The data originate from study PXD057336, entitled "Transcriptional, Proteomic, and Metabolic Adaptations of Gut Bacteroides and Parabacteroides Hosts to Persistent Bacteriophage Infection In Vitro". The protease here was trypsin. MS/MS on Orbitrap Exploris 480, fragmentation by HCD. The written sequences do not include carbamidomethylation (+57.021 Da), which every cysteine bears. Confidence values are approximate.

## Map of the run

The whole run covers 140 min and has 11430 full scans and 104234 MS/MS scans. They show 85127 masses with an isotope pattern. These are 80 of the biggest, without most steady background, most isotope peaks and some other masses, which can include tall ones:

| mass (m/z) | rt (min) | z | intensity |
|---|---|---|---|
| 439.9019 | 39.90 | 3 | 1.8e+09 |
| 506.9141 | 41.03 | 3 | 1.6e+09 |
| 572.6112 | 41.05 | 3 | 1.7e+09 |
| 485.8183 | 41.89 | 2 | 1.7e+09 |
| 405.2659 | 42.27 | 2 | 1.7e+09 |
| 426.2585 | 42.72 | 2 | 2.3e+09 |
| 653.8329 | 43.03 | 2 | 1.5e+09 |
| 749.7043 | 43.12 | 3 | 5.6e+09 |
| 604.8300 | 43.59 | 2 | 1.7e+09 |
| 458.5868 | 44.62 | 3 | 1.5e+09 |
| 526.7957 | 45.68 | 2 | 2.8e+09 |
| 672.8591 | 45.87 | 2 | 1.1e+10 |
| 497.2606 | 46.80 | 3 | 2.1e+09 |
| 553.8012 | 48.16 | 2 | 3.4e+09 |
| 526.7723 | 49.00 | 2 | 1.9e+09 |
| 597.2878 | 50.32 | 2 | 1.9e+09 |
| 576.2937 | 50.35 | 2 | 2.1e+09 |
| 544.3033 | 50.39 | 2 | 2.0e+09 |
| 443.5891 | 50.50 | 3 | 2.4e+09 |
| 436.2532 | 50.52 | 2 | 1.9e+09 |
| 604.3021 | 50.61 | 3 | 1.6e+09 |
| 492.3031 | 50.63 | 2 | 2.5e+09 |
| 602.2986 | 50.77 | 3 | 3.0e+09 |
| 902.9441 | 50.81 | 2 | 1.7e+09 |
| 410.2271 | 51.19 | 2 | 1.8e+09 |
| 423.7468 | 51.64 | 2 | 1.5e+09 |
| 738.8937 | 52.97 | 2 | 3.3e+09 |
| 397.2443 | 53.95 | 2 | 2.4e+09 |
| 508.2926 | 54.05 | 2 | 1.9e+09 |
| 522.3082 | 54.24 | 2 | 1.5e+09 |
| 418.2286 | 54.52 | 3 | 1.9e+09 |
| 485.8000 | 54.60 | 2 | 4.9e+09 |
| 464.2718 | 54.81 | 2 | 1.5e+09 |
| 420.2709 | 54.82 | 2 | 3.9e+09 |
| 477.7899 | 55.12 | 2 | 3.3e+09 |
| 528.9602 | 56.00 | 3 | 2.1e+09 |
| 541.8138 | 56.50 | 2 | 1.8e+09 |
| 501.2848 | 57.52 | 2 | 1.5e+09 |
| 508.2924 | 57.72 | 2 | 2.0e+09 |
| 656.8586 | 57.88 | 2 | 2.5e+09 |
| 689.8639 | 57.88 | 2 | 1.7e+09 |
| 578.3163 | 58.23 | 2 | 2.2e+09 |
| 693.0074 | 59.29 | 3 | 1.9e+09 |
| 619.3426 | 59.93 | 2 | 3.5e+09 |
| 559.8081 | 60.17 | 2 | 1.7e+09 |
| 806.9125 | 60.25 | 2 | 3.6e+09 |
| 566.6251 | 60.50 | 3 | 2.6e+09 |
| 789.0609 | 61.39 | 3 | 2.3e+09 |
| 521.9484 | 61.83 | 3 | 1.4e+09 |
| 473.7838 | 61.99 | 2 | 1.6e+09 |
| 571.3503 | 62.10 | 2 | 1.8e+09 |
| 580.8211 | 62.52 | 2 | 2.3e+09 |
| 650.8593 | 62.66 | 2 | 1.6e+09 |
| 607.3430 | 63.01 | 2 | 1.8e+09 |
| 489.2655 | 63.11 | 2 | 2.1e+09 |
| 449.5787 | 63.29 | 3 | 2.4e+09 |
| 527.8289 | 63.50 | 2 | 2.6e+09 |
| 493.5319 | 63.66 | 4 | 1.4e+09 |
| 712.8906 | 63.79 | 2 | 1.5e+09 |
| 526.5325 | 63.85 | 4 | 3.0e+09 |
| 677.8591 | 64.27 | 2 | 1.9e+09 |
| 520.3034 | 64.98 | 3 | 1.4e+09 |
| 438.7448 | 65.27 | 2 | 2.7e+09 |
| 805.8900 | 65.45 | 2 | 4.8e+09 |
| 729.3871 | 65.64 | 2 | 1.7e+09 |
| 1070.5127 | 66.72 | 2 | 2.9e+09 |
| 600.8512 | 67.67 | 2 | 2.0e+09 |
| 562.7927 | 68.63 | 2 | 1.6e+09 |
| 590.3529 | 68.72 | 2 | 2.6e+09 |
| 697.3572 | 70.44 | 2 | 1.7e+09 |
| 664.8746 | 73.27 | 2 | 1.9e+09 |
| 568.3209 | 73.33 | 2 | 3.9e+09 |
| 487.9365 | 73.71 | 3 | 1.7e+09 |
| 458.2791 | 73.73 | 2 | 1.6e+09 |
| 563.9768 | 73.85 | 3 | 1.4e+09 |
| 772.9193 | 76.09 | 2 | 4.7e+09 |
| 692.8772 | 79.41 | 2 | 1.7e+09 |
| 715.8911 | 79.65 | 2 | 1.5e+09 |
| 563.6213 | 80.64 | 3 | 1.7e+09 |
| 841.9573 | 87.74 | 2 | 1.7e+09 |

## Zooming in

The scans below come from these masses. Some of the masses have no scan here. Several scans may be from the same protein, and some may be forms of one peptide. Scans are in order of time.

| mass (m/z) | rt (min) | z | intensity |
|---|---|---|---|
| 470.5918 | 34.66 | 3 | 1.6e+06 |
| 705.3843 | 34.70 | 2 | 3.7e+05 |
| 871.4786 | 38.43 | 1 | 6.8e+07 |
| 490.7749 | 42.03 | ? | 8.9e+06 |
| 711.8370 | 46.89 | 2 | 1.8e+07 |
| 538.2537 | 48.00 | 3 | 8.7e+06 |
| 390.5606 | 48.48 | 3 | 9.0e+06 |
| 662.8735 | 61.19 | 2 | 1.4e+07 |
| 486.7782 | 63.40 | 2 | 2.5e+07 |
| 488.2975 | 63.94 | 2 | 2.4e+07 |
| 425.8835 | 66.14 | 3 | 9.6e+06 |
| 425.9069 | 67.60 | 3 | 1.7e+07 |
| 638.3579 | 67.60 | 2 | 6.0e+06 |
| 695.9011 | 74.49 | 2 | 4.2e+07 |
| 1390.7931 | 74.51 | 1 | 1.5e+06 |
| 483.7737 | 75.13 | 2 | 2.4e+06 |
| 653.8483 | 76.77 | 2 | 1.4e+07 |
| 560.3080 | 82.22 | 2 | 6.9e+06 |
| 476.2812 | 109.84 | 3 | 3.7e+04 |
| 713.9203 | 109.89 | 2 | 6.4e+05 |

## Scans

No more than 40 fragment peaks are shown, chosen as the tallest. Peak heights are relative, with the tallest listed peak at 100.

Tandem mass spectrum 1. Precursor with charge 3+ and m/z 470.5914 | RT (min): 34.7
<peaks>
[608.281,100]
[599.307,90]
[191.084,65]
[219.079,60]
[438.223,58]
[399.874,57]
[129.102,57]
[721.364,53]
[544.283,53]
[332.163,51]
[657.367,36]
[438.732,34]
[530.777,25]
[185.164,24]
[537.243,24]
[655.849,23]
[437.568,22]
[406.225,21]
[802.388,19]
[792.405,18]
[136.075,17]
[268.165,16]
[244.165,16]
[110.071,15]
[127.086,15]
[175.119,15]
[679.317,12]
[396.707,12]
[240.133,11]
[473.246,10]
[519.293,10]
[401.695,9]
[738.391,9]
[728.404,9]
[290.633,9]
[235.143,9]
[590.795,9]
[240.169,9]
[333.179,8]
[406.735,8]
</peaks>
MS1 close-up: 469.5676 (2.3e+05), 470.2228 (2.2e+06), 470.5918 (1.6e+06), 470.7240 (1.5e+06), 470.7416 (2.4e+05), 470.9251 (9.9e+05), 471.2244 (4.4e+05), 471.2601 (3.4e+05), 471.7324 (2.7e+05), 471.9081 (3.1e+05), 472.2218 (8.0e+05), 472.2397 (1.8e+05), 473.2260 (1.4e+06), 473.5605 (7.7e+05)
Likeliest peptide: VLHNRGDVSVASR 99%
Labelled peaks: 110.071 (Imm-H), 175.119 (y1), 185.164 (a2), 396.707 (b7++), 399.874 (y11+++), 437.568 (y12+++), 519.293 (y5), 530.777 (y10++), 590.795 (y11-NH3++), 599.307 (y11++), 655.849 (y12++), 792.405 (b7)
Another precursor seems to contribute: M(ox)AIANTM(ox)R/2 at m/z 470.22, with 219.079 (b2), 332.163 (b3), 537.243 (y4), 608.281 (y5), 721.364 (y6)

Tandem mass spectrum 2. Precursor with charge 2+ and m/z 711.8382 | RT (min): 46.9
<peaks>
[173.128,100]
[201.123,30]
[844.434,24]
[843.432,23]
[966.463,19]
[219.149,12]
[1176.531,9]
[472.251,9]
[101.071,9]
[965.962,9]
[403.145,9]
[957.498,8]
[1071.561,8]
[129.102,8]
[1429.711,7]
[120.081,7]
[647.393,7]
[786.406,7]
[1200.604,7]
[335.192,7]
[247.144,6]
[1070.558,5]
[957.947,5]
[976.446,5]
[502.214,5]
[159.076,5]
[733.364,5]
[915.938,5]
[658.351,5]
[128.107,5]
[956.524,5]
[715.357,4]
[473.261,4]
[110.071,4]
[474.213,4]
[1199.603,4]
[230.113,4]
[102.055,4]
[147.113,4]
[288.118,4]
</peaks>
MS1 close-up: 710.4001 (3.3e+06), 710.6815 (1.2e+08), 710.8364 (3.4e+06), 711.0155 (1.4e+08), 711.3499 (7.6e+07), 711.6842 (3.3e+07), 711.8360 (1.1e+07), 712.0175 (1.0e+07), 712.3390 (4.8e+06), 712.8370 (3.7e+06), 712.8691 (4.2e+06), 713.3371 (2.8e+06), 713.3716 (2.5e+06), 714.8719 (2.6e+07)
Likeliest peptide: FVAENEGVNGVCK 90%
Labelled peaks: 102.055 (Imm-E), 120.081 (Imm-F), 129.102 (y1-H2O), 147.113 (y1), 219.149 (a2), 247.144 (b2), 733.364 (y7), 976.446 (y9), 1176.531 (y11)
Another precursor seems to contribute: TVTGEDVTQENLGGASVHSTK/3 at m/z 710.68, with 201.123 (b2), 335.192 (y3), 472.251 (y4), 658.351 (y6), 786.406 (y8), 843.432 (y9), 1070.558 (y11), 1199.603 (y12)

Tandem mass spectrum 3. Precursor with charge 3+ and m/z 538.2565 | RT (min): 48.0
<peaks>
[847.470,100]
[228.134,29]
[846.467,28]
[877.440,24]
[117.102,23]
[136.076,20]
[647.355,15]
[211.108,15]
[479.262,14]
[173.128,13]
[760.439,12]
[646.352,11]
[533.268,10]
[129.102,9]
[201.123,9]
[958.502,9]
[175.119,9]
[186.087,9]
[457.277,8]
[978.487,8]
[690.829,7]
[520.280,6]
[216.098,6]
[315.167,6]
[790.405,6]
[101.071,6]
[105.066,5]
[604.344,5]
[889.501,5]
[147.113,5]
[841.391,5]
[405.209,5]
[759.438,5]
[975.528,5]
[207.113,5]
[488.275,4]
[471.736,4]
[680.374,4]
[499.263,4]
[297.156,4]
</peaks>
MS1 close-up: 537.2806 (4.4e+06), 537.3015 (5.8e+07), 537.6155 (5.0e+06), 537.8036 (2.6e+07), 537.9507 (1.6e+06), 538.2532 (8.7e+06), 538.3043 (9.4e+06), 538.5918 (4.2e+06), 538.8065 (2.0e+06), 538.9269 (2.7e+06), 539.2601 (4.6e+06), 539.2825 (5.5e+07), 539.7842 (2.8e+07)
Likeliest peptide: SQQETMEVVDKYR 90%
Labelled peaks: 101.071 (Imm-Q), 136.076 (Imm-Y), 175.119 (y1), 216.098 (b2), 680.374 (y5), 690.829 (y11-NH3++)
Another precursor seems to contribute: VQSLLQTER/2 at m/z 537.30, with 228.134 (b2), 315.167 (b3), 405.209 (y3), 533.268 (y4), 646.352 (y5), 759.438 (y6), 846.467 (y7)

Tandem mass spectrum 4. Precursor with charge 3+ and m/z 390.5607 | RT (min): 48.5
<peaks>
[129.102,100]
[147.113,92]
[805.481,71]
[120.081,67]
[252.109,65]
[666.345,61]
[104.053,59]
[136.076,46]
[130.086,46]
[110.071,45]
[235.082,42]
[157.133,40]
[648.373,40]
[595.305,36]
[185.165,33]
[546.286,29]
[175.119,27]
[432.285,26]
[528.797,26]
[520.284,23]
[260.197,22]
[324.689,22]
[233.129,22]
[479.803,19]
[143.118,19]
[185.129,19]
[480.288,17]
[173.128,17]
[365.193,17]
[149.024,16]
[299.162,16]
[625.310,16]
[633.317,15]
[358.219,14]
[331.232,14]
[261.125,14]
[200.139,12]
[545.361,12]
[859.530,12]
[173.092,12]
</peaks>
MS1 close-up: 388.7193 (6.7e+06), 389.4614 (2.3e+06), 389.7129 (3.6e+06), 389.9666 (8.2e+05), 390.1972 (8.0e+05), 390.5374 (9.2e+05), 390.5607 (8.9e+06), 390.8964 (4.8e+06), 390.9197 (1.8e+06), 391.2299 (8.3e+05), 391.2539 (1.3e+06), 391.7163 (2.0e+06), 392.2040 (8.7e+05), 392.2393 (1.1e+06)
Likeliest peptide: INHPYLTAIK 99%
Labelled peaks: 110.071 (Imm-H), 129.102 (y1-H2O), 130.086 (y1-NH3), 136.076 (Imm-Y), 147.113 (y1), 200.139 (a2), 260.197 (y2), 331.232 (y3), 365.193 (b3), 432.285 (y4), 520.284 (y9-NH3++), 528.797 (y9++), 545.361 (y5), 625.310 (b5), 805.481 (y7)

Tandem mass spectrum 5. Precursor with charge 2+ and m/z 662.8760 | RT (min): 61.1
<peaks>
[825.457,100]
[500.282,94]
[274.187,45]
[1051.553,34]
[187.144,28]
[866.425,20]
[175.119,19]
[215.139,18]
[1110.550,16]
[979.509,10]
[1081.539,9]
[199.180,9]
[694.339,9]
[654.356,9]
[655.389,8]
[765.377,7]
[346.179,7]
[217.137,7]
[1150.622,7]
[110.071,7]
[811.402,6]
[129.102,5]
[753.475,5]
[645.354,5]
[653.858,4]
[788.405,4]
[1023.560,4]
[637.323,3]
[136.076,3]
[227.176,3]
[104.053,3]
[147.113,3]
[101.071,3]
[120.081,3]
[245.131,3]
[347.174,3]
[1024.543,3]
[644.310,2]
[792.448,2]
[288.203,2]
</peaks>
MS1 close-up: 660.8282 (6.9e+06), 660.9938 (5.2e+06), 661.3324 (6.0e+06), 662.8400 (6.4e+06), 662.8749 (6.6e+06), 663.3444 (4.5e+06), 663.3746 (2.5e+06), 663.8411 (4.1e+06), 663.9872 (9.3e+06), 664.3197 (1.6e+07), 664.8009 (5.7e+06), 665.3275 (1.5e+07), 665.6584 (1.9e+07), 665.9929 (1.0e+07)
Likeliest peptide: unknown
Several fragments fit a peptide of similar m/z: TIMITAGPTYEK/2 at m/z 662.84, with 147.113 (y1), 215.139 (b2), 346.179 (b3), 637.323 (y5), 694.339 (y6), 765.377 (y7), 866.425 (y8), 979.509 (y9), 1110.550 (y10)

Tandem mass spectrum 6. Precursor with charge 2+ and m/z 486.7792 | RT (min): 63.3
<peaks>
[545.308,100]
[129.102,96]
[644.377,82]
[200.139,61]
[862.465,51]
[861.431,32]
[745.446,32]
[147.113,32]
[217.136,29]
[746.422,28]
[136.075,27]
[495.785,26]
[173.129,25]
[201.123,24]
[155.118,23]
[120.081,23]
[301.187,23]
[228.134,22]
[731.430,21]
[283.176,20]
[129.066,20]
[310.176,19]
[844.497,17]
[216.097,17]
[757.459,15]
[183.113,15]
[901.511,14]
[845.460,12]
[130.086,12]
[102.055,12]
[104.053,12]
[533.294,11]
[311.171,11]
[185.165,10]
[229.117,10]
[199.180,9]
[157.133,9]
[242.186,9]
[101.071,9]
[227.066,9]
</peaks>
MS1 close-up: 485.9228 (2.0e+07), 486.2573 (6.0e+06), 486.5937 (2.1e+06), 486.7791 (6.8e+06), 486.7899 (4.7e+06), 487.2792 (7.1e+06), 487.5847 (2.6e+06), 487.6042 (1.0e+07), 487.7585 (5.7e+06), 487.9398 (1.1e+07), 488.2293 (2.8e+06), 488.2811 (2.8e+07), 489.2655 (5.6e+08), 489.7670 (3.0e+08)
Likeliest peptide: AGSIVPFGPK 99%
Labelled peaks: 101.071 (a2), 120.081 (Imm-F), 129.066 (b2), 129.102 (y1-H2O), 130.086 (y1-NH3), 147.113 (y1), 216.097 (b3), 283.176 (y3-H2O), 301.187 (y3), 311.171 (b4-H2O), 545.308 (y5), 644.377 (y6), 757.459 (y7), 844.497 (y8), 901.511 (y9)

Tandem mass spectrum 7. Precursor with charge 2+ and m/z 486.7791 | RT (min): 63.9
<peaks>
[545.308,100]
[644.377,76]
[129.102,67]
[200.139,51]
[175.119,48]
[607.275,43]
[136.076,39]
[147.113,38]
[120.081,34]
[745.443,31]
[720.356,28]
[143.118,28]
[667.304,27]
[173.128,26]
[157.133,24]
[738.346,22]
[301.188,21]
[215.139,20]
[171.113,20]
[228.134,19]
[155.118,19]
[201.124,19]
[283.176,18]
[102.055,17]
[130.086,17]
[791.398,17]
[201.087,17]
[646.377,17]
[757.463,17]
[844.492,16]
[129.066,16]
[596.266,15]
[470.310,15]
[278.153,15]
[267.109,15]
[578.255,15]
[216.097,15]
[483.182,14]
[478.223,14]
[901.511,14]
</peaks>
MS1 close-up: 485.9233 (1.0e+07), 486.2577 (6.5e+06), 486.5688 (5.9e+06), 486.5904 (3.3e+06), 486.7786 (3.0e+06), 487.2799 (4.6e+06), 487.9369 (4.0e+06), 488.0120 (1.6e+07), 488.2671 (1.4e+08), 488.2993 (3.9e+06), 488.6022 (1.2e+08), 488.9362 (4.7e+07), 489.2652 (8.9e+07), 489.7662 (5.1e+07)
Same precursor as scan 6. Shared peaks include that scan's b3, y1, y3, y5, y6, y7, y8 and y9.
Likeliest peptide: AGSIVPFGPK 99%
Labelled peaks: 120.081 (Imm-F), 129.066 (b2), 129.102 (y1-H2O), 130.086 (y1-NH3), 147.113 (y1), 216.097 (b3), 283.176 (y3-H2O), 301.188 (y3), 545.308 (y5), 644.377 (y6), 757.463 (y7), 844.492 (y8), 901.511 (y9)
Another precursor seems to contribute: EHESLAALEEAMK/3 at m/z 486.57, with 267.109 (b2), 278.153 (y2), 483.182 (b4), 596.266 (b5), 607.275 (y5), 667.304 (b6), 720.356 (y6), 738.346 (b7), 791.398 (y7)

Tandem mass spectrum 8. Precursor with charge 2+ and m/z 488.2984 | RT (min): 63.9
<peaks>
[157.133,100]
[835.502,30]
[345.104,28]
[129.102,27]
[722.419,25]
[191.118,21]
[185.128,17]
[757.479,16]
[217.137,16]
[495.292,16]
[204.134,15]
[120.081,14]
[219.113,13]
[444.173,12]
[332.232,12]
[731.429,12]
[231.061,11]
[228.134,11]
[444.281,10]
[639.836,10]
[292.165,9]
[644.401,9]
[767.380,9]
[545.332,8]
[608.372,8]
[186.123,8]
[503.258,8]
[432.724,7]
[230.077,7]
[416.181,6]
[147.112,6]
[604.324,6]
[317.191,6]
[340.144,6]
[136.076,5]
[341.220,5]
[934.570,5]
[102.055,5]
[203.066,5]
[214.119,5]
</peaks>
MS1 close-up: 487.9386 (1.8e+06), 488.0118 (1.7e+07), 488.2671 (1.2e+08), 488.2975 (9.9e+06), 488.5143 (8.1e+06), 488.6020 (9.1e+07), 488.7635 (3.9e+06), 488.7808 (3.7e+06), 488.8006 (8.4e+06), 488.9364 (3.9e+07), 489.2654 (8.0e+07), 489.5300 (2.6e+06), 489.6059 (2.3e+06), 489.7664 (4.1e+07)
Likeliest peptide: AFLVTPVTK 99%
Labelled peaks: 120.081 (Imm-F), 129.102 (y1-H2O), 147.112 (y1), 191.118 (a2), 219.113 (b2), 444.281 (y4), 545.332 (y5), 644.401 (y6), 757.479 (y7)
Another precursor seems to contribute: AIDDNVLNIYKGK/3 at m/z 488.26, with 185.128 (b2), 204.134 (y2), 495.292 (y4), 608.372 (y5), 722.419 (y6), 835.502 (y7), 934.570 (y8)

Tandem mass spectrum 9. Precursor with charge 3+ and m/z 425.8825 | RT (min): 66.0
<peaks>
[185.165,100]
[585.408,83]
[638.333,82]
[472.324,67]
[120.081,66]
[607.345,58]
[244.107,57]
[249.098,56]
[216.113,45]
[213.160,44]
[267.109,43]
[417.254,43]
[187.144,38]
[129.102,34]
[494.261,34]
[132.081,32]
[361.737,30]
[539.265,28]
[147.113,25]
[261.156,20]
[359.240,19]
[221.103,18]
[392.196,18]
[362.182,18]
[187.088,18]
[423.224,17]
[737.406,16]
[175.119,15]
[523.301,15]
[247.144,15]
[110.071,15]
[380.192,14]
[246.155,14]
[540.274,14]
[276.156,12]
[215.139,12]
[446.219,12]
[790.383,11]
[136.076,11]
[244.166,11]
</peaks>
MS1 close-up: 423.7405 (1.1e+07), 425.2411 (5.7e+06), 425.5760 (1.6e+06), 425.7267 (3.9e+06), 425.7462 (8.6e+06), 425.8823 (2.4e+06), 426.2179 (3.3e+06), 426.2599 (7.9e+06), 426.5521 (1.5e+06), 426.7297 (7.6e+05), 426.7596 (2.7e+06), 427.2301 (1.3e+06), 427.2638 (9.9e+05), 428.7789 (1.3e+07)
Likeliest peptide: TLEDFFAAHPK 80%
Labelled peaks: 110.071 (Imm-H), 120.081 (Imm-F), 129.102 (y1-H2O), 147.113 (y1), 187.144 (a2), 215.139 (b2), 244.166 (y2), 523.301 (y5)
Another precursor seems to contribute: LVVFMNK/2 at m/z 425.75, with 213.160 (b2), 261.156 (y2), 392.196 (y3), 539.265 (y4), 638.333 (y5), 737.406 (y6)

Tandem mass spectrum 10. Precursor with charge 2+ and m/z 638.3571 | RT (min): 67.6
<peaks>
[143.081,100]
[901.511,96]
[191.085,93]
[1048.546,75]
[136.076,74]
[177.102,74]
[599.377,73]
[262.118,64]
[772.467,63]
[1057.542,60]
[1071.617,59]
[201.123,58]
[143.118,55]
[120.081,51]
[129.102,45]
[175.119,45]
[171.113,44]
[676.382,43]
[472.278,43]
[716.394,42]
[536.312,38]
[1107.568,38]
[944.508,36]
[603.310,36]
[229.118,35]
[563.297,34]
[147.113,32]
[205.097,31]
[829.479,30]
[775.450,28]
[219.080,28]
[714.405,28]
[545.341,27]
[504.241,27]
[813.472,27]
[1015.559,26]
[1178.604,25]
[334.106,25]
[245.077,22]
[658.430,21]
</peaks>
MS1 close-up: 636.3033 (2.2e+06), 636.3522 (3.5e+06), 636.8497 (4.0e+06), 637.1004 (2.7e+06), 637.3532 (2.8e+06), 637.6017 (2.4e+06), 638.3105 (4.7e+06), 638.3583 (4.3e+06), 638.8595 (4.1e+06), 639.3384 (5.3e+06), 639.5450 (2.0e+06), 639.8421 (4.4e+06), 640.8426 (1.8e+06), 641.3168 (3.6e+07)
Likeliest peptide: GFGLENLELKR 99%
Labelled peaks: 120.081 (Imm-F), 175.119 (y1), 177.102 (a2), 205.097 (b2), 262.118 (b3), 504.241 (b5), 536.312 (y9++), 545.341 (y4), 658.430 (y5), 772.467 (y6), 901.511 (y7), 1071.617 (y9)
Another precursor seems to contribute: VAYDLLVNGEGK/2 at m/z 639.34, with 147.113 (y1), 171.113 (b2), 603.310 (y6), 716.394 (y7), 829.479 (y8), 944.508 (y9), 1107.568 (y10), 1178.604 (y11)

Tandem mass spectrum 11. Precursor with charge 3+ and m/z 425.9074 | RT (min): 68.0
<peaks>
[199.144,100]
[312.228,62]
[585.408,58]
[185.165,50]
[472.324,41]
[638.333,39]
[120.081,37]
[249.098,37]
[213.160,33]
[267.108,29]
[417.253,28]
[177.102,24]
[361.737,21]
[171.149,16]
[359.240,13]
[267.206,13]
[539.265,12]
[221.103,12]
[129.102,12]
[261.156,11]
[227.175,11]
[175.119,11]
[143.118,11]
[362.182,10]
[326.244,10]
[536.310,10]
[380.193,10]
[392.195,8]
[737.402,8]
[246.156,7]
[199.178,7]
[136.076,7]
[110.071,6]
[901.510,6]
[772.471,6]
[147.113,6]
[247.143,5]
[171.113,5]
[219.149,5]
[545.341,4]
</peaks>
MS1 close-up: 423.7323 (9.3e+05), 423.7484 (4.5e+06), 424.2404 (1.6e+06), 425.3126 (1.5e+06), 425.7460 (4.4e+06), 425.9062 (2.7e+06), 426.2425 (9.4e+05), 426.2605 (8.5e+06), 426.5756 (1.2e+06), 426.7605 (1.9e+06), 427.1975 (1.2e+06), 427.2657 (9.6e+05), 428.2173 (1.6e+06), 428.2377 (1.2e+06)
Same neutral mass as scan 10, in a different charge state and at about the same time. Recurring here: that scan's y1, y4, y6, y7 and y9++.
Likeliest peptide: GFGLENLELKR 90%
Labelled peaks: 120.081 (Imm-F), 175.119 (y1), 177.102 (a2), 536.310 (y9++), 545.341 (y4), 772.471 (y6), 901.510 (y7)
Another precursor seems to contribute: LVVFMNK/2 at m/z 425.75, with 147.113 (y1), 213.160 (b2), 261.156 (y2), 312.228 (b3), 392.195 (y3), 539.265 (y4), 638.333 (y5), 737.402 (y6)

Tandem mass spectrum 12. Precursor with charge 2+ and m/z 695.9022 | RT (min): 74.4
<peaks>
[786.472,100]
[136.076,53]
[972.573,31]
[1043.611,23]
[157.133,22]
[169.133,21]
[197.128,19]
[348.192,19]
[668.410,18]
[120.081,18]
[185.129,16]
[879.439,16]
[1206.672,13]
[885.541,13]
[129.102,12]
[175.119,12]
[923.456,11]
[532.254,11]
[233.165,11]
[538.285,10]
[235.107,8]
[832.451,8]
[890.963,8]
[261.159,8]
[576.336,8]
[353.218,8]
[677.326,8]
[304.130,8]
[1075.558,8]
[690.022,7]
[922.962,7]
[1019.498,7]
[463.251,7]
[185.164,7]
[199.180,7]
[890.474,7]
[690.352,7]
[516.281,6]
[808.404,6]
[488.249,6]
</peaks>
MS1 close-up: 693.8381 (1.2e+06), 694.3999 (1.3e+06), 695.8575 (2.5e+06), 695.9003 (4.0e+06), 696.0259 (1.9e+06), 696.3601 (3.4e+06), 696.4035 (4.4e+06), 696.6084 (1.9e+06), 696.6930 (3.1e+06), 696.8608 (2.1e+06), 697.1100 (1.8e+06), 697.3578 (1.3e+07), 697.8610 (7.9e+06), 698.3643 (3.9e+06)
Likeliest peptide: ALYASVPIIQSTK 99%
Labelled peaks: 129.102 (y1-H2O), 136.076 (Imm-Y), 157.133 (a2), 169.133 (internal VP-CO), 185.129 (b2), 197.128 (internal VP), 235.107 (internal YA), 348.192 (b3), 463.251 (y4), 488.249 (b5-H2O), 576.336 (y5), 786.472 (y7), 885.541 (y8), 972.573 (y9), 1043.611 (y10), 1206.672 (y11)

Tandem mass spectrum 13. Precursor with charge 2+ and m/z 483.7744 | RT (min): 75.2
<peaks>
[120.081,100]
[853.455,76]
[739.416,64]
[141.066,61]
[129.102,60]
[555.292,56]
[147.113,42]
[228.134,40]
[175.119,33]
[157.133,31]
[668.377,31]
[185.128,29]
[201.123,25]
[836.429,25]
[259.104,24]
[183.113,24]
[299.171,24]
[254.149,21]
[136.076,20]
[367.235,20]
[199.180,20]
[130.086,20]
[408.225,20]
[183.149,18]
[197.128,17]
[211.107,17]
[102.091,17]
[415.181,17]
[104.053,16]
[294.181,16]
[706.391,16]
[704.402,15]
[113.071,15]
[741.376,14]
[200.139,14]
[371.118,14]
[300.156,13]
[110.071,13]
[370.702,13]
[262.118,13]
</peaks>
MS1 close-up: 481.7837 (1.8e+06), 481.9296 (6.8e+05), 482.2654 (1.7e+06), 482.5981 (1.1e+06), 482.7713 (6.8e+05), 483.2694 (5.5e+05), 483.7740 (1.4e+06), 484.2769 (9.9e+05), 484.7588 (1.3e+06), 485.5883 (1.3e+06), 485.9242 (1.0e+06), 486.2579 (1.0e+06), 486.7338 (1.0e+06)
Likeliest peptide: INALFNFK 99%
Labelled peaks: 120.081 (Imm-F), 129.102 (y1-H2O), 130.086 (y1-NH3), 147.113 (y1), 157.133 (internal AL-CO), 185.128 (internal AL), 200.139 (a2), 211.107 (b2-NH3), 228.134 (b2), 262.118 (internal FN), 294.181 (y2), 299.171 (b3), 408.225 (y3), 555.292 (y4), 668.377 (y5), 739.416 (y6), 836.429 (y7-NH3), 853.455 (y7)

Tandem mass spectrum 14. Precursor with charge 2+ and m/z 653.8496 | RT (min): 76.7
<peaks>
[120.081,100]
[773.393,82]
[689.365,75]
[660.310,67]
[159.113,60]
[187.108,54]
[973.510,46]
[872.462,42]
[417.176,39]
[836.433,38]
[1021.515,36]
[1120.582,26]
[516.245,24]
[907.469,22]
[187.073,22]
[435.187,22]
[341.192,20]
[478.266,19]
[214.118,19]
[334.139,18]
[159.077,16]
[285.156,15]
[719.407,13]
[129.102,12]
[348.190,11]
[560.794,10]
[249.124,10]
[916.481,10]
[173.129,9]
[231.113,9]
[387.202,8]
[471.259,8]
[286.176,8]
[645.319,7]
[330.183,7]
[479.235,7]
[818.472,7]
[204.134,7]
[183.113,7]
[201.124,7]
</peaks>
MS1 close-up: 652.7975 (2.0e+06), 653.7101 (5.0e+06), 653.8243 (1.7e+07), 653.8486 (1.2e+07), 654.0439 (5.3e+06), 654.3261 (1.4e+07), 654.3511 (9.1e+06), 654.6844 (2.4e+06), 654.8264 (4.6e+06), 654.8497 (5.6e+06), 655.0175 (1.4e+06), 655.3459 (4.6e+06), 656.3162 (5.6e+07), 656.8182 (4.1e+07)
Likeliest peptide: SVVNAFPLMSNK 90%
Labelled peaks: 120.081 (Imm-F), 129.102 (y1-H2O), 159.113 (a2), 187.108 (b2), 214.118 (internal VN), 285.156 (internal VNA), 286.176 (b3), 348.190 (y3), 471.259 (b5), 560.794 (y10++), 689.365 (y6), 836.433 (y7), 907.469 (y8), 1021.515 (y9), 1120.582 (y10)
Another precursor seems to contribute: DAFTVLGFDHGK/2 at m/z 653.82, with 187.073 (b2), 204.134 (y2), 334.139 (b3), 341.192 (y3), 435.187 (b4), 660.310 (y6), 773.393 (y7), 872.462 (y8), 973.510 (y9)

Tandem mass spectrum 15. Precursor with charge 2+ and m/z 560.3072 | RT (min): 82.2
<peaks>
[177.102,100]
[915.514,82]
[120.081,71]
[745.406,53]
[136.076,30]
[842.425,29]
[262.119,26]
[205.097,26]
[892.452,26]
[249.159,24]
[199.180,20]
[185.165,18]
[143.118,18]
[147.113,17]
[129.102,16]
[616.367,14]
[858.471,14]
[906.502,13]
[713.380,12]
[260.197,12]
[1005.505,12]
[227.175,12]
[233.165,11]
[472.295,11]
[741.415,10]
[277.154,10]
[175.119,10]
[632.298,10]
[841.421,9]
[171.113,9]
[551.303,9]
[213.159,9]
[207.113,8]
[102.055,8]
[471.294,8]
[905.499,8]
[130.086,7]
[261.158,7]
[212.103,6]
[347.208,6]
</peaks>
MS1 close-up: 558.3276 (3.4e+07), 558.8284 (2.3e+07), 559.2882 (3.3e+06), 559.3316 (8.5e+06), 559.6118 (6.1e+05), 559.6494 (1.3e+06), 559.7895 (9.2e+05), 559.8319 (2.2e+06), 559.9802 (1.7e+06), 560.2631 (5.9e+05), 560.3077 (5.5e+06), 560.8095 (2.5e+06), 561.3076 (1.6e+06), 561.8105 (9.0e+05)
Relative to scan 10, this peptide measures about 156.10 Da lighter. Recurring here: that scan's b2 and b3. Moved by the same mass: scan 10's y6 to 616.367 (y5 here), y7 to 745.406 (y6 here), y9 to 915.514 (y8 here).
Likeliest peptide: GFGLENLELK 99%
Labelled peaks: 102.055 (Imm-E), 120.081 (Imm-F), 129.102 (y1-H2O), 130.086 (y1-NH3), 143.118 (internal GL-CO), 147.113 (y1), 171.113 (internal GL), 177.102 (a2), 205.097 (b2), 260.197 (y2), 262.119 (b3), 551.303 (precursor-H2O++), 616.367 (y5), 745.406 (y6), 915.514 (y8)

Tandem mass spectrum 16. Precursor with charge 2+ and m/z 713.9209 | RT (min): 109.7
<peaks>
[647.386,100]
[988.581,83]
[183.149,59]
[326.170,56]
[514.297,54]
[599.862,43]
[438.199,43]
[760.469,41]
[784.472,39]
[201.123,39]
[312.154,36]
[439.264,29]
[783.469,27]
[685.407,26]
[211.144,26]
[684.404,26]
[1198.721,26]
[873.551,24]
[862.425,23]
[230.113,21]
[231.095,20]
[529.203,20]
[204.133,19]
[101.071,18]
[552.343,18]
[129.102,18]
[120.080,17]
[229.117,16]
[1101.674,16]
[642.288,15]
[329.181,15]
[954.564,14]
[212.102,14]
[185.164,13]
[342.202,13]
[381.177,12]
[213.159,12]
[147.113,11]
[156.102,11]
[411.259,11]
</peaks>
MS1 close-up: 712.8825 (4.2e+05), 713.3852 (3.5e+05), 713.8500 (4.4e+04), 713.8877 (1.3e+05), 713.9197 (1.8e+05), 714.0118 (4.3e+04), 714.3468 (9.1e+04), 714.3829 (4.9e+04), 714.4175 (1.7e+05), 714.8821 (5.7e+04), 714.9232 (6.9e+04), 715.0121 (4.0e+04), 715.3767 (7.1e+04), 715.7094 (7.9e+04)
Likeliest peptide: EVPIDIIPLYVR 99%
Labelled peaks: 201.123 (a2), 229.117 (b2), 326.170 (b3), 342.202 (internal IDI), 599.862 (y10++), 647.386 (y5), 760.469 (y6), 873.551 (y7), 988.581 (y8), 1101.674 (y9), 1198.721 (y10)

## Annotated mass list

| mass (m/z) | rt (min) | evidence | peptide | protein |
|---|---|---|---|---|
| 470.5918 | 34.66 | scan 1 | VLHNRGDVSVASR | LacI family DNA-binding transcriptional regulator (A0AAQ0LPL9) |
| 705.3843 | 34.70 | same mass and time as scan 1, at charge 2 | VLHNRGDVSVASR | LacI family DNA-binding transcriptional regulator (A0AAQ0LPL9) |
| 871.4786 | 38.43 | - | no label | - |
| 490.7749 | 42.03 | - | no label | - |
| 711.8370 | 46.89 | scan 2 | FVAENEGVNGVCK | lpdA |
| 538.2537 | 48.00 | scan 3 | SQQETMEVVDKYR | DUF5110 domain-containing protein (A0AAQ0LLI0) |
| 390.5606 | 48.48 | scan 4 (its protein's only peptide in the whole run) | INHPYLTAIK | HIT domain-containing protein (A0AAQ0RTA1) (rests on one peptide) |
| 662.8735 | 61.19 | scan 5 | no label | - |
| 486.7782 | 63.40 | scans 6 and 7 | AGSIVPFGPK | DUF5110 domain-containing protein (A0AAQ0LLI0) |
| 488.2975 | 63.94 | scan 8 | AFLVTPVTK | DUF5110 domain-containing protein (A0AAQ0LLI0) |
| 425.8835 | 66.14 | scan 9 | TLEDFFAAHPK (uncertain) | LacI family DNA-binding transcriptional regulator (A0AAQ0LPL9), if the peptide is right |
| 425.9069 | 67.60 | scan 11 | GFGLENLELKR | lpdA |
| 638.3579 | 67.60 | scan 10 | GFGLENLELKR | lpdA |
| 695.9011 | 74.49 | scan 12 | ALYASVPIIQSTK | DUF5110 domain-containing protein (A0AAQ0LLI0) |
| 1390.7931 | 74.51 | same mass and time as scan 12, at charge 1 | ALYASVPIIQSTK | DUF5110 domain-containing protein (A0AAQ0LLI0) |
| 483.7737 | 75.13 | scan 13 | INALFNFK | DUF5110 domain-containing protein (A0AAQ0LLI0) |
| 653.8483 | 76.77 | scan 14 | SVVNAFPLMSNK | DUF5110 domain-containing protein (A0AAQ0LLI0) |
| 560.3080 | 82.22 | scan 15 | GFGLENLELK | lpdA |
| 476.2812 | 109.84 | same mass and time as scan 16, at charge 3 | EVPIDIIPLYVR | DUF5110 domain-containing protein (A0AAQ0LLI0) |
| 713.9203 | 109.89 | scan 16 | EVPIDIIPLYVR | DUF5110 domain-containing protein (A0AAQ0LLI0) |

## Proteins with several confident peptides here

- Scans 2, 10, 11 and 15: 3 peptides of Dihydrolipoyl dehydrogenase (lpdA, A0AAQ0LLI9, Bacteroides intestinalis). These scans cover residues 275-285 and 383-395 of its 452 residues.
- Scans 3, 6, 7, 8, 12, 13, 14 and 16: 7 peptides of DUF5110 domain-containing protein (DWX27_16560, A0AAQ0LLI0, Bacteroides intestinalis). These scans cover residues 178-190, 264-276, 346-353, 419-430, 610-618 and 670-691 of its 798 residues.